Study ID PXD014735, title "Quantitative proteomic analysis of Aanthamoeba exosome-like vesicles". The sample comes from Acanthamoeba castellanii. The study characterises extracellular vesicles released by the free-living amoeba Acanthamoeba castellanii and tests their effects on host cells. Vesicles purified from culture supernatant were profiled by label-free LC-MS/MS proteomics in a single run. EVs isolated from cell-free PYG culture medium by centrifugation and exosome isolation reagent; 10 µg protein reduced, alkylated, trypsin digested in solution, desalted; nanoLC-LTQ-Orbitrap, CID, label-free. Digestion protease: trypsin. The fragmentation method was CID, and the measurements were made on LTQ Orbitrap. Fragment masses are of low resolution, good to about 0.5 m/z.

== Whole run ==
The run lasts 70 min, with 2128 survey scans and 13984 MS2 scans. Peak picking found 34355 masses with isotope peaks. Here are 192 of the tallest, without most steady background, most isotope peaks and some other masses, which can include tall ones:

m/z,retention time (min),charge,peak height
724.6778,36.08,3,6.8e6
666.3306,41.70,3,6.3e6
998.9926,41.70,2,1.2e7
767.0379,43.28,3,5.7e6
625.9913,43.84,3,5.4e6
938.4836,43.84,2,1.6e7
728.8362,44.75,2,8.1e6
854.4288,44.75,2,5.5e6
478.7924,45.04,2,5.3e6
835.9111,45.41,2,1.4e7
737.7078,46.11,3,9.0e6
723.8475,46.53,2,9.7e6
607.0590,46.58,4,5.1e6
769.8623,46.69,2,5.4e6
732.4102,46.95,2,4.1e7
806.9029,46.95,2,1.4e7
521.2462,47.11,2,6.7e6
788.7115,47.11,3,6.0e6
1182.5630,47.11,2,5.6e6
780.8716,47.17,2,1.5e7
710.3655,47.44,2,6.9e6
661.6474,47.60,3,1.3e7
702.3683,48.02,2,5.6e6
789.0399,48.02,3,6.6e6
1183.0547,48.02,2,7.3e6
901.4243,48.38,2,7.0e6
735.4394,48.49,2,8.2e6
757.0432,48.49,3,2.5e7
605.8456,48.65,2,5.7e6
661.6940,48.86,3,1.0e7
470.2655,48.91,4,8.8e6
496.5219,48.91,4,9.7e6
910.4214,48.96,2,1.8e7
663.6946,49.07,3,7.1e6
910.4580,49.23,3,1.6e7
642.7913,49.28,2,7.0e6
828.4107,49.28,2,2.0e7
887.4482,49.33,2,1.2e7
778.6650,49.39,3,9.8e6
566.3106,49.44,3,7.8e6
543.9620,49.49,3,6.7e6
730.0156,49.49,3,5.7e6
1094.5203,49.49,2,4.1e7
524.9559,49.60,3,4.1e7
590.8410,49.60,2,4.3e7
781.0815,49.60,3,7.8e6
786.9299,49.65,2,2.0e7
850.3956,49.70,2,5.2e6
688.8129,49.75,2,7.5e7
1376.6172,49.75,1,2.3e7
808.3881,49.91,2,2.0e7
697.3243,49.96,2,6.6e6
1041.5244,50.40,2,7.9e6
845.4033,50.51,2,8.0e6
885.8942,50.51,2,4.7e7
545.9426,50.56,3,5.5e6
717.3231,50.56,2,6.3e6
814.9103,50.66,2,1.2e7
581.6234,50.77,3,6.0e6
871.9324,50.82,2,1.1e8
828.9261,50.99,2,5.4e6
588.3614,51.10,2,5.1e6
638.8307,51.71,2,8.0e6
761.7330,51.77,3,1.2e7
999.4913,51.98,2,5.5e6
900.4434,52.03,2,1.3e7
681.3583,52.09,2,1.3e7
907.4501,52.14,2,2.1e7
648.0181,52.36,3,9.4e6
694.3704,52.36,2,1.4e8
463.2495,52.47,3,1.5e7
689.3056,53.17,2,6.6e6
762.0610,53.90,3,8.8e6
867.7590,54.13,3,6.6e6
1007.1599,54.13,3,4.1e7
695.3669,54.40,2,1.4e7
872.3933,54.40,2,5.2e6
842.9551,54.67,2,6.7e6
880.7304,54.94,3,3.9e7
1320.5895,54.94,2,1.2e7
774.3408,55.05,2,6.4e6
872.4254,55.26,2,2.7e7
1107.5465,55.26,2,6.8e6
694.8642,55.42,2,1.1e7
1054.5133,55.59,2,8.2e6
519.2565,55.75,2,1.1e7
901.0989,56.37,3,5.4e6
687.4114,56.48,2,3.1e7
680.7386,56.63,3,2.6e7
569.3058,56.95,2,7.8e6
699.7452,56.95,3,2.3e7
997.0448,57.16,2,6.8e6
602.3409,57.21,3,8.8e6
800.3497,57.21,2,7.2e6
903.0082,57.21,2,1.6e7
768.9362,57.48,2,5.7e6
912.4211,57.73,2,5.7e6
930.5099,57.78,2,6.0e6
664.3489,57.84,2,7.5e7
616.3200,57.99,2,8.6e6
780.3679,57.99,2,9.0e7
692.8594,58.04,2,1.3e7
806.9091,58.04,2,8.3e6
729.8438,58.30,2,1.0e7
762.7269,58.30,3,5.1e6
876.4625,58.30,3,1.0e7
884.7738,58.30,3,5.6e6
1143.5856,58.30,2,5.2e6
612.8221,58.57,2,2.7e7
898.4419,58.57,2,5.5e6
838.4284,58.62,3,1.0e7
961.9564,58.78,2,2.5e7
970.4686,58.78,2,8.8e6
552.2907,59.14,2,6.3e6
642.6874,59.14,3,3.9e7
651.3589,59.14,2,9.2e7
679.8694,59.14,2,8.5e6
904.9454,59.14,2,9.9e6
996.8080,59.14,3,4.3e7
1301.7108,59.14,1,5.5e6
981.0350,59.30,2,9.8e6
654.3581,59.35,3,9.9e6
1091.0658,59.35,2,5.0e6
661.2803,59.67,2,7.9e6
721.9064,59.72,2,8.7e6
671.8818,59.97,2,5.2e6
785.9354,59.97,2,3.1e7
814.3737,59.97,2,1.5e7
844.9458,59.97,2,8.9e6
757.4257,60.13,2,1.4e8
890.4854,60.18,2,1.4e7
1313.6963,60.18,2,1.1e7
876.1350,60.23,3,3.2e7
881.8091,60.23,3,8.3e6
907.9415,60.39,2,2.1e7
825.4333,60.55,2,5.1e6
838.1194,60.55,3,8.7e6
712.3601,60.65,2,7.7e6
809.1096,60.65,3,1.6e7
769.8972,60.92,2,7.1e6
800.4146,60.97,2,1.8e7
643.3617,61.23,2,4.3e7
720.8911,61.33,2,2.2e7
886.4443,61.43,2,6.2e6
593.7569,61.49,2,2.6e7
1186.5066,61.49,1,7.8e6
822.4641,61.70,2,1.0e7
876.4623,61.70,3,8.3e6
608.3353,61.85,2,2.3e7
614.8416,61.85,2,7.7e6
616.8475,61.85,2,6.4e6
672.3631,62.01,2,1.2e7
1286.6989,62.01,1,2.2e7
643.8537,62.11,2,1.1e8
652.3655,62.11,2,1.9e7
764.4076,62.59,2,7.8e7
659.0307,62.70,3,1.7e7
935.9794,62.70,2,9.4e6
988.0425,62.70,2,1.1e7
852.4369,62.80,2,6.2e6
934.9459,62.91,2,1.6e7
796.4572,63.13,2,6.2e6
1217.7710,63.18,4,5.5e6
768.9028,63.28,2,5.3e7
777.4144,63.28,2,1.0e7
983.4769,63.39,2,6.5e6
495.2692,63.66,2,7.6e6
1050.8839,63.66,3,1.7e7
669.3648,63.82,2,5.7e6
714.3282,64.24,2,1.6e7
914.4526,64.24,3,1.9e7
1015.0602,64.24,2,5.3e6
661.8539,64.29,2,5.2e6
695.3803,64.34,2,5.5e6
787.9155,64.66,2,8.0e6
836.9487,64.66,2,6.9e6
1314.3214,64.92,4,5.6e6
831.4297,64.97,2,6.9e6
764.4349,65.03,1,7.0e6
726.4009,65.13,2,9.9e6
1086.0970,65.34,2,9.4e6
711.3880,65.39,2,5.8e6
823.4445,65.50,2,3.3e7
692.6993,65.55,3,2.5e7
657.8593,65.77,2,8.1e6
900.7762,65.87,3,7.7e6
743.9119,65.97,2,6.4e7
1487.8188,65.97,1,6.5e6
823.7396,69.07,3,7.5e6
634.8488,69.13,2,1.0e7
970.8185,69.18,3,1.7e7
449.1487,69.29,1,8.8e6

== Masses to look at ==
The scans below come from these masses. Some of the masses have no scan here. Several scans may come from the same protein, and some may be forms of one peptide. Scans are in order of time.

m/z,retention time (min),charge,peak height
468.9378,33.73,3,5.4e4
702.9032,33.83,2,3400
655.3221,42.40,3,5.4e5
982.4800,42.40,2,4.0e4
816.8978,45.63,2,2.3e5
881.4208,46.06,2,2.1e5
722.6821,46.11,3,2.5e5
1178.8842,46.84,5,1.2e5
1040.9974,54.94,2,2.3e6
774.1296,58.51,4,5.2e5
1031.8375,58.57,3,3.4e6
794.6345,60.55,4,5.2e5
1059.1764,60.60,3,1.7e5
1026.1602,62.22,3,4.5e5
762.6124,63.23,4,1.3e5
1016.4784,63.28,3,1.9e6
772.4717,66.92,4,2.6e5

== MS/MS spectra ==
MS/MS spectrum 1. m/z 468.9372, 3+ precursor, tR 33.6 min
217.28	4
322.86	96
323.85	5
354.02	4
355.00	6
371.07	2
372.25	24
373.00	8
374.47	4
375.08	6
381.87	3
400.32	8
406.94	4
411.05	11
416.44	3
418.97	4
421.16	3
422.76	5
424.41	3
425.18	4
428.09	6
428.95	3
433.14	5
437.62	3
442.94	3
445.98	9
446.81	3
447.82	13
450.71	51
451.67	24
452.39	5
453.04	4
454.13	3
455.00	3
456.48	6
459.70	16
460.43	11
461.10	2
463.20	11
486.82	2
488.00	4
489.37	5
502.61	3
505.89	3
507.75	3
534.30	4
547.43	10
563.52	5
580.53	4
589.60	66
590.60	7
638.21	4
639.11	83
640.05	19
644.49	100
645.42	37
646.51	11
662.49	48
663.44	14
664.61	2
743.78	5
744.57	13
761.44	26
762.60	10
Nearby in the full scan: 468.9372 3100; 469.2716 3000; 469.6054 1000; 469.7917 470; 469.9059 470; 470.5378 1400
Candidates: {"KVYDGVVPFKPR": "very strong"}
Interpreted peaks: y_3 +KPR (400.32); y_4 +F (547.43); y_5 +P (644.49); y_8++ +GVV (450.71); y_10++ +YD (589.60); y_11++ +V (639.11); b_6 (662.49); b_7 +V (761.44); b_11+++ (411.05); y_5++ or b_6-H2O++ (322.86); y_6++ or b_7-H2O++ (372.25); precursor-H2O+++ (463.20); y_5 iso1 (645.42); b_6 iso1 (663.44); b_7 iso1 (762.60)

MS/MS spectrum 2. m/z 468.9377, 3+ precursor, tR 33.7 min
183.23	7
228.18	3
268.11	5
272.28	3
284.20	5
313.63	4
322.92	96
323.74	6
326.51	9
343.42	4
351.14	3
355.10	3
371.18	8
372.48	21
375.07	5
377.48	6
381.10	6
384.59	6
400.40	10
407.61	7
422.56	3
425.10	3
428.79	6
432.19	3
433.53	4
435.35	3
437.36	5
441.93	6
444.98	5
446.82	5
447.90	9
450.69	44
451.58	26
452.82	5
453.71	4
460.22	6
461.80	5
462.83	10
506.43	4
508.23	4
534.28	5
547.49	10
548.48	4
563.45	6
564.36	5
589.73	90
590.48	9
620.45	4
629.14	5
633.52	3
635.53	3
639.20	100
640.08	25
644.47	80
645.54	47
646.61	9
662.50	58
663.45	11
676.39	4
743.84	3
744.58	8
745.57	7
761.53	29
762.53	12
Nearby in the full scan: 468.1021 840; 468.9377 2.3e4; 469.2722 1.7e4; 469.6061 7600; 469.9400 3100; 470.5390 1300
The same precursor as scan 1 and at about the same time. Recurring here: that scan's b_6, b_7, y_3, y_4, y_5, y_8++, y_10++ and y_11++.
Candidates: {"KVYDGVVPFKPR": "very strong"}
Interpreted peaks: y_2 +PR (272.28); y_3 +K (400.40); y_4 +F (547.49); y_5 +P (644.47); y_8++ +GVV (450.69); y_10++ +YD (589.73); y_11++ +V (639.20); b_4 (506.43); b_5 +G (563.45); b_6 +V (662.50); b_7 +V (761.53); y_5++ or b_6-H2O++ (322.92); y_6++ or b_7-H2O++ (372.48); y_4 iso1 (548.48); b_6 iso1 (663.45); b_7 iso1 (762.53)

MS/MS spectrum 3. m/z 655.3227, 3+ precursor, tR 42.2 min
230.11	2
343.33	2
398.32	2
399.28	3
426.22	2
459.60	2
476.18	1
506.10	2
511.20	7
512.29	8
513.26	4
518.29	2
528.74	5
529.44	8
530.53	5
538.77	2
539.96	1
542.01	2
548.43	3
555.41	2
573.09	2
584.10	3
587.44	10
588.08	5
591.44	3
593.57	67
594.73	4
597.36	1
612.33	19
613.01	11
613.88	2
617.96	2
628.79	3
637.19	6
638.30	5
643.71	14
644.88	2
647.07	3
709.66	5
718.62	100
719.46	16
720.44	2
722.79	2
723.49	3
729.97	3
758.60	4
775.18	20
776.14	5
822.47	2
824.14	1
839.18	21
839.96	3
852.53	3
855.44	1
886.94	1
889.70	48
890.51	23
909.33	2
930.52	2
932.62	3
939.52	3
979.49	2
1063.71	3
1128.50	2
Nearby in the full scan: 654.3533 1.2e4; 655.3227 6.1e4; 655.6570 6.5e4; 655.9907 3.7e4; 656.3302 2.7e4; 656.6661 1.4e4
Candidates: {"SVTQIPDFHSGIQDTYR": "very strong"}
Interpreted peaks: y_7 (852.53); y_8 +S (939.52); y_10++ +FH (612.33); y_12++ +PD (718.62); y_13++ +I (775.18); y_14++ +Q (839.18); y_15++ +T (889.70); y_15+++ (593.57); b_5 (529.44); y_15-H2O+++ (587.44); b_4-NH3 (399.28); b_5-NH3 (512.29)

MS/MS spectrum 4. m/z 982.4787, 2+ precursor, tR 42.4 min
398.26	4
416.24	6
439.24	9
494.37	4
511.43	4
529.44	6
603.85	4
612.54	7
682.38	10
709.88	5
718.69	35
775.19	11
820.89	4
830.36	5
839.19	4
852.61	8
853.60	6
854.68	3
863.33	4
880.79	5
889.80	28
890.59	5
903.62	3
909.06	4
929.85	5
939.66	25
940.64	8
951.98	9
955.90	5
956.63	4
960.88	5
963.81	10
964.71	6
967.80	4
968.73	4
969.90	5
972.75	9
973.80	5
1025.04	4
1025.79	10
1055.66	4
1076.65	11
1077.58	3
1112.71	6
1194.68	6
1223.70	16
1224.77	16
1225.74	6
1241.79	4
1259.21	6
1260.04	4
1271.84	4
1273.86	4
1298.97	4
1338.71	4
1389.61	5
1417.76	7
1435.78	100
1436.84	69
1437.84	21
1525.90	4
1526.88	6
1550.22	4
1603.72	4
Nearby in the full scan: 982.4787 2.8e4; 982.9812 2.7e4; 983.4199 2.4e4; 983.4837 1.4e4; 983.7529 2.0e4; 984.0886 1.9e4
Same neutral mass as scan 3, in a different charge state and at about the same time. Shared peaks include scan 3's b_5, y_7, y_8, y_10++, y_12++, y_13++, y_14++ and y_15++.
Candidates: {"SVTQIPDFHSGIQDTYR": "very strong"}
Interpreted peaks: y_3 +TYR (439.24); y_5 +QD (682.38); y_7 +GI (852.61); y_8 +S (939.66); y_9 +H (1076.65); y_10 +F (1223.70); y_10++ (612.54); y_11 +D (1338.71); y_12 +P (1435.78); y_12++ (718.69); y_13++ +I (775.19); y_14++ +Q (839.19); y_15++ +T (889.80); b_4 (416.24); b_5 +I (529.44); b_9 (1025.79); b_10 +S (1112.71); b_14 (1525.90); y_12-H2O (1417.76); b_4-H2O (398.26); b_5-H2O (511.43); y_8 iso1 (940.64); y_9 iso1 (1077.58); y_12 iso1 (1436.84)

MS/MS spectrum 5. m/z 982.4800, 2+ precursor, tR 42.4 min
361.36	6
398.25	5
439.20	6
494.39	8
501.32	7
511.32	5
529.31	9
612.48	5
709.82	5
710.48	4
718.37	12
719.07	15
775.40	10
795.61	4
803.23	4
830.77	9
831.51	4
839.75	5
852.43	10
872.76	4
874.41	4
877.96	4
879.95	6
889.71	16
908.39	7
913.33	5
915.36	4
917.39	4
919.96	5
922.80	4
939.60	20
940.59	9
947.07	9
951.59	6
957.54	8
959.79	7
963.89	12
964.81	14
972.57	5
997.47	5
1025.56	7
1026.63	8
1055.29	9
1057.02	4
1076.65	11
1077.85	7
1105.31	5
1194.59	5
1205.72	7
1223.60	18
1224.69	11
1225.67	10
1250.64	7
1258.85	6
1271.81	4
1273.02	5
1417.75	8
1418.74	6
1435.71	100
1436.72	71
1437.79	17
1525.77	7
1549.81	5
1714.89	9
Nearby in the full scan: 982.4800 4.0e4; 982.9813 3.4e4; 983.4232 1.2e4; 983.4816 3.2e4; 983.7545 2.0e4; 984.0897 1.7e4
The same neutral mass as scan 3, in a different charge state and at about the same time. The peaks in common include scan 3's b_5, y_7, y_8, y_10++, y_12++ and y_15++.
Candidates: {"SVTQIPDFHSGIQDTYR": "very strong"}
Interpreted peaks: y_3 +TYR (439.20); y_7 (852.43); y_8 +S (939.60); y_9 +H (1076.65); y_10 +F (1223.60); y_10++ (612.48); y_12 +PD (1435.71); y_12++ (718.37); y_15++ +TQI (889.71); b_5 (529.31); b_9 (1025.56); b_14 (1525.77); y_10-H2O (1205.72); y_12-H2O (1417.75); b_4-H2O (398.25); b_5-H2O (511.32); a_5 (501.32); a_9 (997.47); y_8 iso1 (940.59); y_9 iso1 (1077.85); y_10 iso1 (1224.69); y_12 iso1 (1436.72)

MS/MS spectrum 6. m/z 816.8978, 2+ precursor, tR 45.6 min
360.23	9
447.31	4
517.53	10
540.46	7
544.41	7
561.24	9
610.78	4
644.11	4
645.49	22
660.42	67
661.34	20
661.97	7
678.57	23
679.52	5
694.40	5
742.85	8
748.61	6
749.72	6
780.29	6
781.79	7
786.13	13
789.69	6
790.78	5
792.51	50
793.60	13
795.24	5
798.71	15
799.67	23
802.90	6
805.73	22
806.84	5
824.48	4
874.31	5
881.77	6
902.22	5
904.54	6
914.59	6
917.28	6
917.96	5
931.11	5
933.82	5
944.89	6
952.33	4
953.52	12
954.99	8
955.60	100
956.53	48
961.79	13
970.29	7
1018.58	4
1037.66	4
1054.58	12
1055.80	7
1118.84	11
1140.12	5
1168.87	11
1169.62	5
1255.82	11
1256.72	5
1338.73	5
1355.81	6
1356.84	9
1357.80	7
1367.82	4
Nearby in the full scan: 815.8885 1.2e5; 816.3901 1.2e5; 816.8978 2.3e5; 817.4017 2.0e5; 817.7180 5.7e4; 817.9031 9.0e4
Candidates: {"EFTSNVYFQQELK": "very strong"}
Interpreted peaks: y_4 (517.53); y_5 +Q (645.49); y_6 +F (792.51); y_7 +Y (955.60); y_8 +V (1054.58); y_9 +N (1168.87); y_10 +S (1255.82); y_11 +T (1356.84); b_6 (678.57); y_8-NH3 (1037.66); y_11-H2O (1338.73); b_3-H2O (360.23); b_4-H2O (447.31); b_5-H2O (561.24); b_6-H2O (660.42); b_7-NH3 (824.48); b_11-H2O (1355.81); b_6-H2O iso1 (661.34); b_6 iso1 (679.52); y_6 iso1 (793.60); y_7 iso1 (956.53); y_10 iso1 (1256.72); y_11 iso1 (1357.80)

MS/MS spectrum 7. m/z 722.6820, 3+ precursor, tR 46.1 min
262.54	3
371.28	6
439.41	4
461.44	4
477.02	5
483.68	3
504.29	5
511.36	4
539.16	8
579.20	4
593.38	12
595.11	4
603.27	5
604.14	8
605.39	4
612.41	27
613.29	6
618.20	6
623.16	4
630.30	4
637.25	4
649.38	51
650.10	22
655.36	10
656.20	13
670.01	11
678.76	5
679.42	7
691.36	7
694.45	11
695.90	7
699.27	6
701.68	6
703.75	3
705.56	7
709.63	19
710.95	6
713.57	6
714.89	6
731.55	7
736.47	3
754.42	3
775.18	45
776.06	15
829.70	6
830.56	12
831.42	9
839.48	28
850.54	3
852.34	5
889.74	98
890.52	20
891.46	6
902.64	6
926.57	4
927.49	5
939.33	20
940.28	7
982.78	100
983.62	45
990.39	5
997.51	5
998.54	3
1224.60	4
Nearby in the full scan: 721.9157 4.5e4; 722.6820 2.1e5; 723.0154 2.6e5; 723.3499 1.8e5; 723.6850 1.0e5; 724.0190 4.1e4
Compared with scan 3, the neutral mass is about 202.08 Da heavier. Shared peaks include scan 3's y_7, y_10++, y_13++, y_15++ and y_15+++. Shifted by that mass: scan 3's b_5 to 731.55 (b_7 here).
Candidates: {"AMSVTQIPDFHSGIQDTYR": "very strong"}
Interpreted peaks: y_3 +TYR (439.41); y_7 (852.34); y_9++ +HS (539.16); y_10++ +F (612.41); y_11++ +D (670.01); y_13++ +IP (775.18); y_15++ +TQ (889.74); y_15+++ (593.38); y_17++ +SV (982.78); y_17+++ (655.36); b_6 (618.20); b_7 +I (731.55); y_12-H2O++ (709.63); y_8 or y_16++ (939.33)

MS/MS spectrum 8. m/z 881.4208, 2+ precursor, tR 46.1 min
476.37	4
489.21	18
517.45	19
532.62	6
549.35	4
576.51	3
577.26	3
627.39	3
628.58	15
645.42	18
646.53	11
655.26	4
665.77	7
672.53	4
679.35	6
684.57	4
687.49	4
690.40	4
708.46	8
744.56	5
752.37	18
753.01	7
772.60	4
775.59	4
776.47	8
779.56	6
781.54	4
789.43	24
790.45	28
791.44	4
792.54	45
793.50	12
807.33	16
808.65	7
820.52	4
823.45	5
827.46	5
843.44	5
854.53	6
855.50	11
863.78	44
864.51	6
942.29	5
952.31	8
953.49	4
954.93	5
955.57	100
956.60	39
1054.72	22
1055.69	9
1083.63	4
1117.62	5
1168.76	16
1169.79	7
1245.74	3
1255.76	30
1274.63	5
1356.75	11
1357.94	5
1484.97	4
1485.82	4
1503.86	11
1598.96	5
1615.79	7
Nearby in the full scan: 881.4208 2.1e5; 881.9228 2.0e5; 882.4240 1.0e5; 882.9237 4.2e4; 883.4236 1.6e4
Against scan 6, the neutral mass is about 129.05 Da heavier. The peaks in common include scan 6's y_4, y_5, y_6, y_7, y_8, y_9, y_10 and y_11. Shifted by that mass: that scan's b_6 to 807.33 (b_7 here).
Candidates: {"EEFTSNVYFQQELK": "very strong"}
Interpreted peaks: y_4 (517.45); y_5 +Q (645.42); y_6 +F (792.54); y_7 +Y (955.57); y_8 +V (1054.72); y_9 +N (1168.76); y_10 +S (1255.76); y_10++ (628.58); y_11 +T (1356.75); y_12 +F (1503.86); y_12++ (752.37); b_6 (708.46); b_7 +V (807.33); b_9 +YF (1117.62); b_10 +Q (1245.74); b_13 +QEL (1615.79); y_5-H2O (627.39); y_6-NH3 (775.59); b_4-H2O (489.21); b_6-H2O (690.40); b_7-H2O (789.43); b_7-NH3 (790.45); a_7 (779.56); b_7-NH3 iso1 (791.44); y_6 iso1 (793.50); y_7 iso1 (956.60); y_8 iso1 (1055.69); y_9 iso1 (1169.79); y_11 iso1 (1357.94)

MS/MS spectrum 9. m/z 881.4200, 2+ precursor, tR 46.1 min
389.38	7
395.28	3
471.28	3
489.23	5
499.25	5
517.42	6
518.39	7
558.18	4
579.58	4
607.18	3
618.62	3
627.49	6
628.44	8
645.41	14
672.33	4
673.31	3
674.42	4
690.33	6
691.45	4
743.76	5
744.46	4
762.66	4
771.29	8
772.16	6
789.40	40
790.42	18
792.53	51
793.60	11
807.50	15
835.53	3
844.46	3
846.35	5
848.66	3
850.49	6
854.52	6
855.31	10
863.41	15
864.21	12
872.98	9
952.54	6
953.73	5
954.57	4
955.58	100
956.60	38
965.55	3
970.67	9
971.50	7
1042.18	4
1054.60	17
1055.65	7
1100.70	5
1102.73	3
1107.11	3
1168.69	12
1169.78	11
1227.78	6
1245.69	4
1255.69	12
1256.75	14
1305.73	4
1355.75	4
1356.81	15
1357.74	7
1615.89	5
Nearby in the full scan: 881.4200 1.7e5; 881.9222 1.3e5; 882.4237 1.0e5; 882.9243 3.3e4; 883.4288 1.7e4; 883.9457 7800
The same precursor as scan 8 and at about the same time. Recurring here: that scan's y_4, y_5, y_6, y_7, y_8, y_9, y_10 and y_11.
Candidates: {"EEFTSNVYFQQELK": "very strong"}
Interpreted peaks: y_3 +ELK (389.38); y_4 +Q (517.42); y_5 +Q (645.41); y_6 +F (792.53); y_7 +Y (955.58); y_8 +V (1054.60); y_9 +N (1168.69); y_10 +S (1255.69); y_11 +T (1356.81); b_7 (807.50); b_8 +Y (970.67); b_10 +FQ (1245.69); y_5-H2O (627.49); b_4-H2O (489.23); b_6-H2O (690.33); b_7-H2O (789.40); b_8-H2O (952.54); b_11-H2O (1355.75); y_6 iso1 (793.60); y_7 iso1 (956.60); y_8 iso1 (1055.65); y_11 iso1 (1357.74)

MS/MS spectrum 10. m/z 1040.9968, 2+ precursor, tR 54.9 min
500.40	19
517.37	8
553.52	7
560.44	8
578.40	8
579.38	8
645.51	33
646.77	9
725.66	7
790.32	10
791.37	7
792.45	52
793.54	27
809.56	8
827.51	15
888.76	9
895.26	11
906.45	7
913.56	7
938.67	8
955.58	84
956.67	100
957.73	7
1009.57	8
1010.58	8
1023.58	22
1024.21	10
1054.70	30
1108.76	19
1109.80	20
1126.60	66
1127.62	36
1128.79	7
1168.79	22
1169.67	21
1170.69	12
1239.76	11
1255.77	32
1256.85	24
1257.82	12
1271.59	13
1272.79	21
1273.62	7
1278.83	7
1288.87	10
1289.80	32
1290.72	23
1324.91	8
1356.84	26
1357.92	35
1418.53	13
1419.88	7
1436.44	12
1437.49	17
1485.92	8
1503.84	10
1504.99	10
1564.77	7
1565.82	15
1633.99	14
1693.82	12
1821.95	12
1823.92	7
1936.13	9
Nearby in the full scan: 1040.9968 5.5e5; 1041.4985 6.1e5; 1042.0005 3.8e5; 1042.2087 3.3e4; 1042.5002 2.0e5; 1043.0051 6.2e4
Compared with scan 8, this peptide measures about 319.15 Da heavier. The peaks in common include scan 8's y_5, y_6, y_7, y_8, y_9, y_10, y_11 and y_12. Moved by the same mass: that scan's b_7 to 1126.60 (b_10 here), b_10 to 1564.77 (b_13 here).
Candidates: {"ATFEEFTSNVYFQQELK": "very strong"}
Interpreted peaks: y_4 (517.37); y_5 +Q (645.51); y_6 +F (792.45); y_7 +Y (955.58); y_8 +V (1054.70); y_9 +N (1168.79); y_10 +S (1255.77); y_11 +T (1356.84); y_12 +F (1503.84); b_5 (578.40); b_8 +FTS (913.56); b_10 +NV (1126.60); b_11 +Y (1289.80); b_13 +FQ (1564.77); b_15 +QE (1821.95); y_4-NH3 (500.40); y_7-NH3 (938.67); y_12-H2O (1485.92); b_5-H2O (560.44); b_9-H2O (1009.57); b_9-NH3 (1010.58); b_11-H2O (1271.59); b_12-NH3 (1419.88); y_6 iso1 (793.54); b_10 iso1 (1127.62); y_9 iso1 (1169.67); y_10 iso1 (1256.85); b_11 iso1 (1290.72); y_12 iso1 (1504.99)

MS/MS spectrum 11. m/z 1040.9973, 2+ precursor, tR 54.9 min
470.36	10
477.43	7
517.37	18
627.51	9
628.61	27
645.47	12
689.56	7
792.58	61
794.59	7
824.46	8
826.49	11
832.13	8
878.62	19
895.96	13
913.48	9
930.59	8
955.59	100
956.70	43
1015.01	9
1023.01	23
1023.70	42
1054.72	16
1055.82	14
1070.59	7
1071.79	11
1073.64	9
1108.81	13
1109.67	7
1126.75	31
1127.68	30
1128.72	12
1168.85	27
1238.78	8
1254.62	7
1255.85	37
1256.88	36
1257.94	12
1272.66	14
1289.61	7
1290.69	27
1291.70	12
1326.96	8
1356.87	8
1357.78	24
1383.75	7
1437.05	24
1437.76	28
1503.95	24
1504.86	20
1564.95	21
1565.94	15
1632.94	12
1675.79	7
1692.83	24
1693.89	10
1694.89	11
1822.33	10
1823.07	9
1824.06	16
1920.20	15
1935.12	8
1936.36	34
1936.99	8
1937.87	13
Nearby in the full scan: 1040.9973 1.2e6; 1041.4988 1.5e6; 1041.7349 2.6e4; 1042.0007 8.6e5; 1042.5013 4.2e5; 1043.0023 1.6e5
The same precursor as scan 10 and at about the same time. The peaks in common include that scan's y_5, y_6, y_7, y_8, y_9, y_10, y_11 and y_12.
Candidates: {"ATFEEFTSNVYFQQELK": "very strong"}
Interpreted peaks: y_4 (517.37); y_5 +Q (645.47); y_6 +F (792.58); y_7 +Y (955.59); y_8 +V (1054.72); y_9 +N (1168.85); y_10 +S (1255.85); y_11 +T (1356.87); y_12 +F (1503.95); y_13 +E (1632.94); b_7 (826.49); b_8 +S (913.48); b_10 +NV (1126.75); b_11 +Y (1289.61); b_12 +F (1437.05); b_13 +Q (1564.95); b_14 +Q (1692.83); b_16 +EL (1935.12); y_5-H2O (627.51); y_10-NH3 (1238.78); b_10-H2O (1108.81); b_11-NH3 (1272.66); b_14-NH3 (1675.79); y_10++ or y_5-NH3 (628.61); y_7 iso1 (956.70); y_10 iso1 (1256.88); y_12 iso1 (1504.86); b_13 iso1 (1565.94); b_14 iso1 (1693.89)

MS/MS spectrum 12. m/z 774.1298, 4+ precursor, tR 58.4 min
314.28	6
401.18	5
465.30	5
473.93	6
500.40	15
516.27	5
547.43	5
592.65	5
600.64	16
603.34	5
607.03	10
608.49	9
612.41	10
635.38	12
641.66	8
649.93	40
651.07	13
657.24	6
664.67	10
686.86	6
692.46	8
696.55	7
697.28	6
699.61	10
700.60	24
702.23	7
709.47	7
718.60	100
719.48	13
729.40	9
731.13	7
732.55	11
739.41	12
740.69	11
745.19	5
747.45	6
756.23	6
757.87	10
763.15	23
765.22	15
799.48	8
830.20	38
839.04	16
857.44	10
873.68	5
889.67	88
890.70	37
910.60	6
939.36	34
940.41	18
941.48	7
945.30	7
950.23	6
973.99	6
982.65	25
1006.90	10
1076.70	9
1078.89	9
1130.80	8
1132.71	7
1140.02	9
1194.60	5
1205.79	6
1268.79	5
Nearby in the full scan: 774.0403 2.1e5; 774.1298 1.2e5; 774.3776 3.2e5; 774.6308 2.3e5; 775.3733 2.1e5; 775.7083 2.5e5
Compared with scan 7, this peptide measures about 927.47 Da heavier. The peaks in common include that scan's y_10++, y_15++ and y_17++.
Candidates: {"QTGINSVVEAMSVTQIPDFHSGIQDTYR": "strong"}
Interpreted peaks: y_8 (939.36); y_9 +H (1076.70); y_10++ +F (612.41); y_12++ +PD (718.60); y_14++ +QI (839.04); y_15++ +T (889.67); y_17++ +SV (982.65); b_8 (799.48); b_10++ +EA (500.40); b_16++ (830.20); b_9-H2O (910.60); b_14-H2O++ or b_7 (700.60); y_8 iso1 (940.41)

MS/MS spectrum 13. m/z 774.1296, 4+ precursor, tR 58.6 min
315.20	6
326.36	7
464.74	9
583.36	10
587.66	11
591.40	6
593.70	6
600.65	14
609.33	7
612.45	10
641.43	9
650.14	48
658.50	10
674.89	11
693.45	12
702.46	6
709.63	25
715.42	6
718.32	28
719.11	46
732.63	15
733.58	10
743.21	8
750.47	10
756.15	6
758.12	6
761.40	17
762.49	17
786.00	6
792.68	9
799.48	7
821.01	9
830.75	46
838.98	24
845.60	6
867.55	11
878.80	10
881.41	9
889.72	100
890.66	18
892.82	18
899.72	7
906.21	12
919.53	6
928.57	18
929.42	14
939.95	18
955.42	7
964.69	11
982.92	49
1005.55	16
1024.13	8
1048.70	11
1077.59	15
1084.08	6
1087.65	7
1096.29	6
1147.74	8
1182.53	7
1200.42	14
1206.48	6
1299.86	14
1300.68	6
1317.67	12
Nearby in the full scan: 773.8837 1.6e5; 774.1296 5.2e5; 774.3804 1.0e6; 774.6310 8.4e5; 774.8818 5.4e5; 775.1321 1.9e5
The same precursor as scan 12 and at about the same time. The peaks in common include scan 12's b_8, y_10++, y_12++, y_14++, y_15++ and y_17++.
Candidates: {"QTGINSVVEAMSVTQIPDFHSGIQDTYR": "strong"}
Interpreted peaks: y_10++ (612.45); y_12++ +PD (718.32); y_14++ +QI (838.98); y_15++ +T (889.72); y_17++ +SV (982.92); b_8 (799.48); b_9 +E (928.57); b_14++ (709.63); b_17++ +QIP (878.80); b_6-H2O (583.36); b_16-H2O++ (821.01)

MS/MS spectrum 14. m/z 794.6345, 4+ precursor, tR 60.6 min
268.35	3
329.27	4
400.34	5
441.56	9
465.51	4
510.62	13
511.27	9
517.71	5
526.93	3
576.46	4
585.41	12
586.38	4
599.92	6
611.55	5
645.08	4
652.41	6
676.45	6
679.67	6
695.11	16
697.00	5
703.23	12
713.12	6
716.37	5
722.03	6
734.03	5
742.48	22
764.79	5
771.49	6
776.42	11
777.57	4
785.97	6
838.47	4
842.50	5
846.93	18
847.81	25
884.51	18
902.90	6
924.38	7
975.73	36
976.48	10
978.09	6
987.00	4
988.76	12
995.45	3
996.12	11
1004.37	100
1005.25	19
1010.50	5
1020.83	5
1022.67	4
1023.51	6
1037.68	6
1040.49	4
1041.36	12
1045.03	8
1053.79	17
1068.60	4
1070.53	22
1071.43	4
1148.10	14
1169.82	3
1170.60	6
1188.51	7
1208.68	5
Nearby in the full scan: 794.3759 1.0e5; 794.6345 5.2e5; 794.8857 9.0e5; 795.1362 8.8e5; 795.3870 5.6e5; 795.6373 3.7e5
Candidates: {"KTPDDVDLWVGQELDEEWWPNTHIPR": "strong"}
Interpreted peaks: y_8++ (511.27); y_13++ (846.93); y_15++ +QE (975.73); y_16++ +G (1004.37); y_17++ +V (1053.79); b_7 (771.49); b_8 +L (884.51); b_9 +W (1070.53); b_10++ +V (585.41); b_13++ +GQE (742.48); y_9-H2O (1188.51); b_11-H2O (1208.68); b_17-H2O++ (976.48); b_15-H2O++ or b_15-NH3++ (847.81); b_9 iso1 (1071.43)

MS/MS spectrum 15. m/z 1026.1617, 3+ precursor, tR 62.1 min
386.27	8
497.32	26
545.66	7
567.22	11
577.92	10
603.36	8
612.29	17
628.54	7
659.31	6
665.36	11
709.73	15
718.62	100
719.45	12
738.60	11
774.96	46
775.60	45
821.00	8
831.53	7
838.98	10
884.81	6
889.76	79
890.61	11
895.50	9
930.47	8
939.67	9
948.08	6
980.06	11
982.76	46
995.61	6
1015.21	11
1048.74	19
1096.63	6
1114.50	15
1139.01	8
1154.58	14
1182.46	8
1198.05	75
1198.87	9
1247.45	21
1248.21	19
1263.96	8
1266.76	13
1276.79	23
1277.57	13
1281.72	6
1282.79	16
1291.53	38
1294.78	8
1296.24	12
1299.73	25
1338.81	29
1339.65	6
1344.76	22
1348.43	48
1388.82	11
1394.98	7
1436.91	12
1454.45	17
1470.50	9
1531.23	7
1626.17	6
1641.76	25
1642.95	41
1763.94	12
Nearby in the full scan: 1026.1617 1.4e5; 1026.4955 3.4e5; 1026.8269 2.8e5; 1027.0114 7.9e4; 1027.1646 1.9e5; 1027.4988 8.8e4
Relative to scan 13, this peptide measures about 17.03 Da lighter. The peaks in common include that scan's y_10++, y_12++, y_14++, y_15++ and y_17++.
Candidates: {"(-17.03)-QTGINSVVEAMSVTQIPDFHSGIQDTYR": "strong"}
Interpreted peaks: y_8 (939.67); y_10++ +FH (612.29); y_11 +D (1338.81); y_12++ +P (718.62); y_13++ +I (774.96); y_14++ +Q (838.98); y_15++ +T (889.76); y_17++ +SV (982.76); y_22++ (1247.45); b_5 (497.32); b_13 (1299.73); b_16 +TQI (1641.76); b_6-NH3 (567.22); b_11-NH3 (1096.63); b_7-H2O or y_5-NH3 (665.36); y_21++ or b_23++ (1198.05); y_11 iso1 (1339.65)

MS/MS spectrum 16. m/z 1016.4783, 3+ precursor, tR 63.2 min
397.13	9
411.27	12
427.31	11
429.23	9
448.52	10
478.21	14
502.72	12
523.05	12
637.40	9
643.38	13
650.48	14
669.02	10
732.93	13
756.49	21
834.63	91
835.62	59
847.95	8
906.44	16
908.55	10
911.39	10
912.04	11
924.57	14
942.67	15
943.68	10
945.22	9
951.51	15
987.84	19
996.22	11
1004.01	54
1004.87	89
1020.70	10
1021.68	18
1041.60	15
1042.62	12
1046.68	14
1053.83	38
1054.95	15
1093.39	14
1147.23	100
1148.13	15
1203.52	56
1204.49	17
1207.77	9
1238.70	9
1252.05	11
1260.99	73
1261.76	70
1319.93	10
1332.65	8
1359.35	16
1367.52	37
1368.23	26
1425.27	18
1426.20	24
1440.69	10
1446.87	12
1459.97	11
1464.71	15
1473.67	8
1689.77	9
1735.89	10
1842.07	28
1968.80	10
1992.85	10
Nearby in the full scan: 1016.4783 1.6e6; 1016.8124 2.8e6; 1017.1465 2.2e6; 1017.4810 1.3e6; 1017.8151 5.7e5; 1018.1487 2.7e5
Compared with scan 14, this peptide measures about 128.10 Da lighter. The peaks in common include that scan's y_16++ and y_17++. Shifted by that mass, divided by the ion's charge: scan 14's b_7 to 643.38 (b_6 here), b_8 to 756.49 (b_7 here), b_9 to 942.67 (b_8 here), y_15++ to 911.39 (y_14++ here).
Candidates: {"TPDDVDLWVGQELDEEWWPNTHIPR": "very strong"}
Interpreted peaks: y_7 (834.63); y_8 +W (1020.70); y_11 +EEW (1464.71); y_11++ (732.93); y_14++ +ELD (911.39); y_16++ +GQ (1004.01); y_17++ +V (1053.83); y_19++ +LW (1203.52); y_20++ +D (1260.99); y_22++ +DV (1367.52); y_23++ +D (1425.27); y_24++ +P (1473.67); b_4 (429.23); b_6 +VD (643.38); b_7 +L (756.49); b_8 +W (942.67); b_9 +V (1041.60); b_16 (1842.07); y_11-H2O (1446.87); b_4-H2O (411.27); b_8-H2O (924.57); y_7 iso1 (835.62); b_8 iso1 (943.68)

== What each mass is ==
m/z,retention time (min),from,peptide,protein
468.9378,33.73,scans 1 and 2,KVYDGVVPFKPR,linoleate 8R-lipoxygenase (L8GJT1)
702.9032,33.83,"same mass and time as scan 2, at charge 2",KVYDGVVPFKPR,linoleate 8R-lipoxygenase (L8GJT1)
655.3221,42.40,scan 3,SVTQIPDFHSGIQDTYR,linoleate 8R-lipoxygenase (L8GJT1)
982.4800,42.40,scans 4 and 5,SVTQIPDFHSGIQDTYR,linoleate 8R-lipoxygenase (L8GJT1)
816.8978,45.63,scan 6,EFTSNVYFQQELK,linoleate 8R-lipoxygenase (L8GJT1)
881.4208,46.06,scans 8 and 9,EEFTSNVYFQQELK,linoleate 8R-lipoxygenase (L8GJT1)
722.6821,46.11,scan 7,AMSVTQIPDFHSGIQDTYR,linoleate 8R-lipoxygenase (L8GJT1)
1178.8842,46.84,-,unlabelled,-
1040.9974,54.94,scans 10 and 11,ATFEEFTSNVYFQQELK,linoleate 8R-lipoxygenase (L8GJT1)
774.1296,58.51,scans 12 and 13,QTGINSVVEAMSVTQIPDFHSGIQDTYR,linoleate 8R-lipoxygenase (L8GJT1)
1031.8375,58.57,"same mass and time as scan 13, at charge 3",QTGINSVVEAMSVTQIPDFHSGIQDTYR,linoleate 8R-lipoxygenase (L8GJT1)
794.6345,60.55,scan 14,KTPDDVDLWVGQELDEEWWPNTHIPR,linoleate 8R-lipoxygenase (L8GJT1)
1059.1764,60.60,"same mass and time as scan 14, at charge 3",KTPDDVDLWVGQELDEEWWPNTHIPR,linoleate 8R-lipoxygenase (L8GJT1)
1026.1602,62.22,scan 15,(-17.03)-QTGINSVVEAMSVTQIPDFHSGIQDTYR,linoleate 8R-lipoxygenase (L8GJT1)
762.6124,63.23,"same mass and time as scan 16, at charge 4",TPDDVDLWVGQELDEEWWPNTHIPR,linoleate 8R-lipoxygenase (L8GJT1)
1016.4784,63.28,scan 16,TPDDVDLWVGQELDEEWWPNTHIPR,linoleate 8R-lipoxygenase (L8GJT1)
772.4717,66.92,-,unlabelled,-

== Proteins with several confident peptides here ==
- Scans 1, 2, 3, 4, 5, 6, 7, 8, 9, 10, 11, 12, 13, 14, 15 and 16: 9 peptides of linoleate 8R-lipoxygenase (ACA1_097600, L8GJT1). These scans cover residues 473-500, 539-567 and 571-596 of its 1175 residues.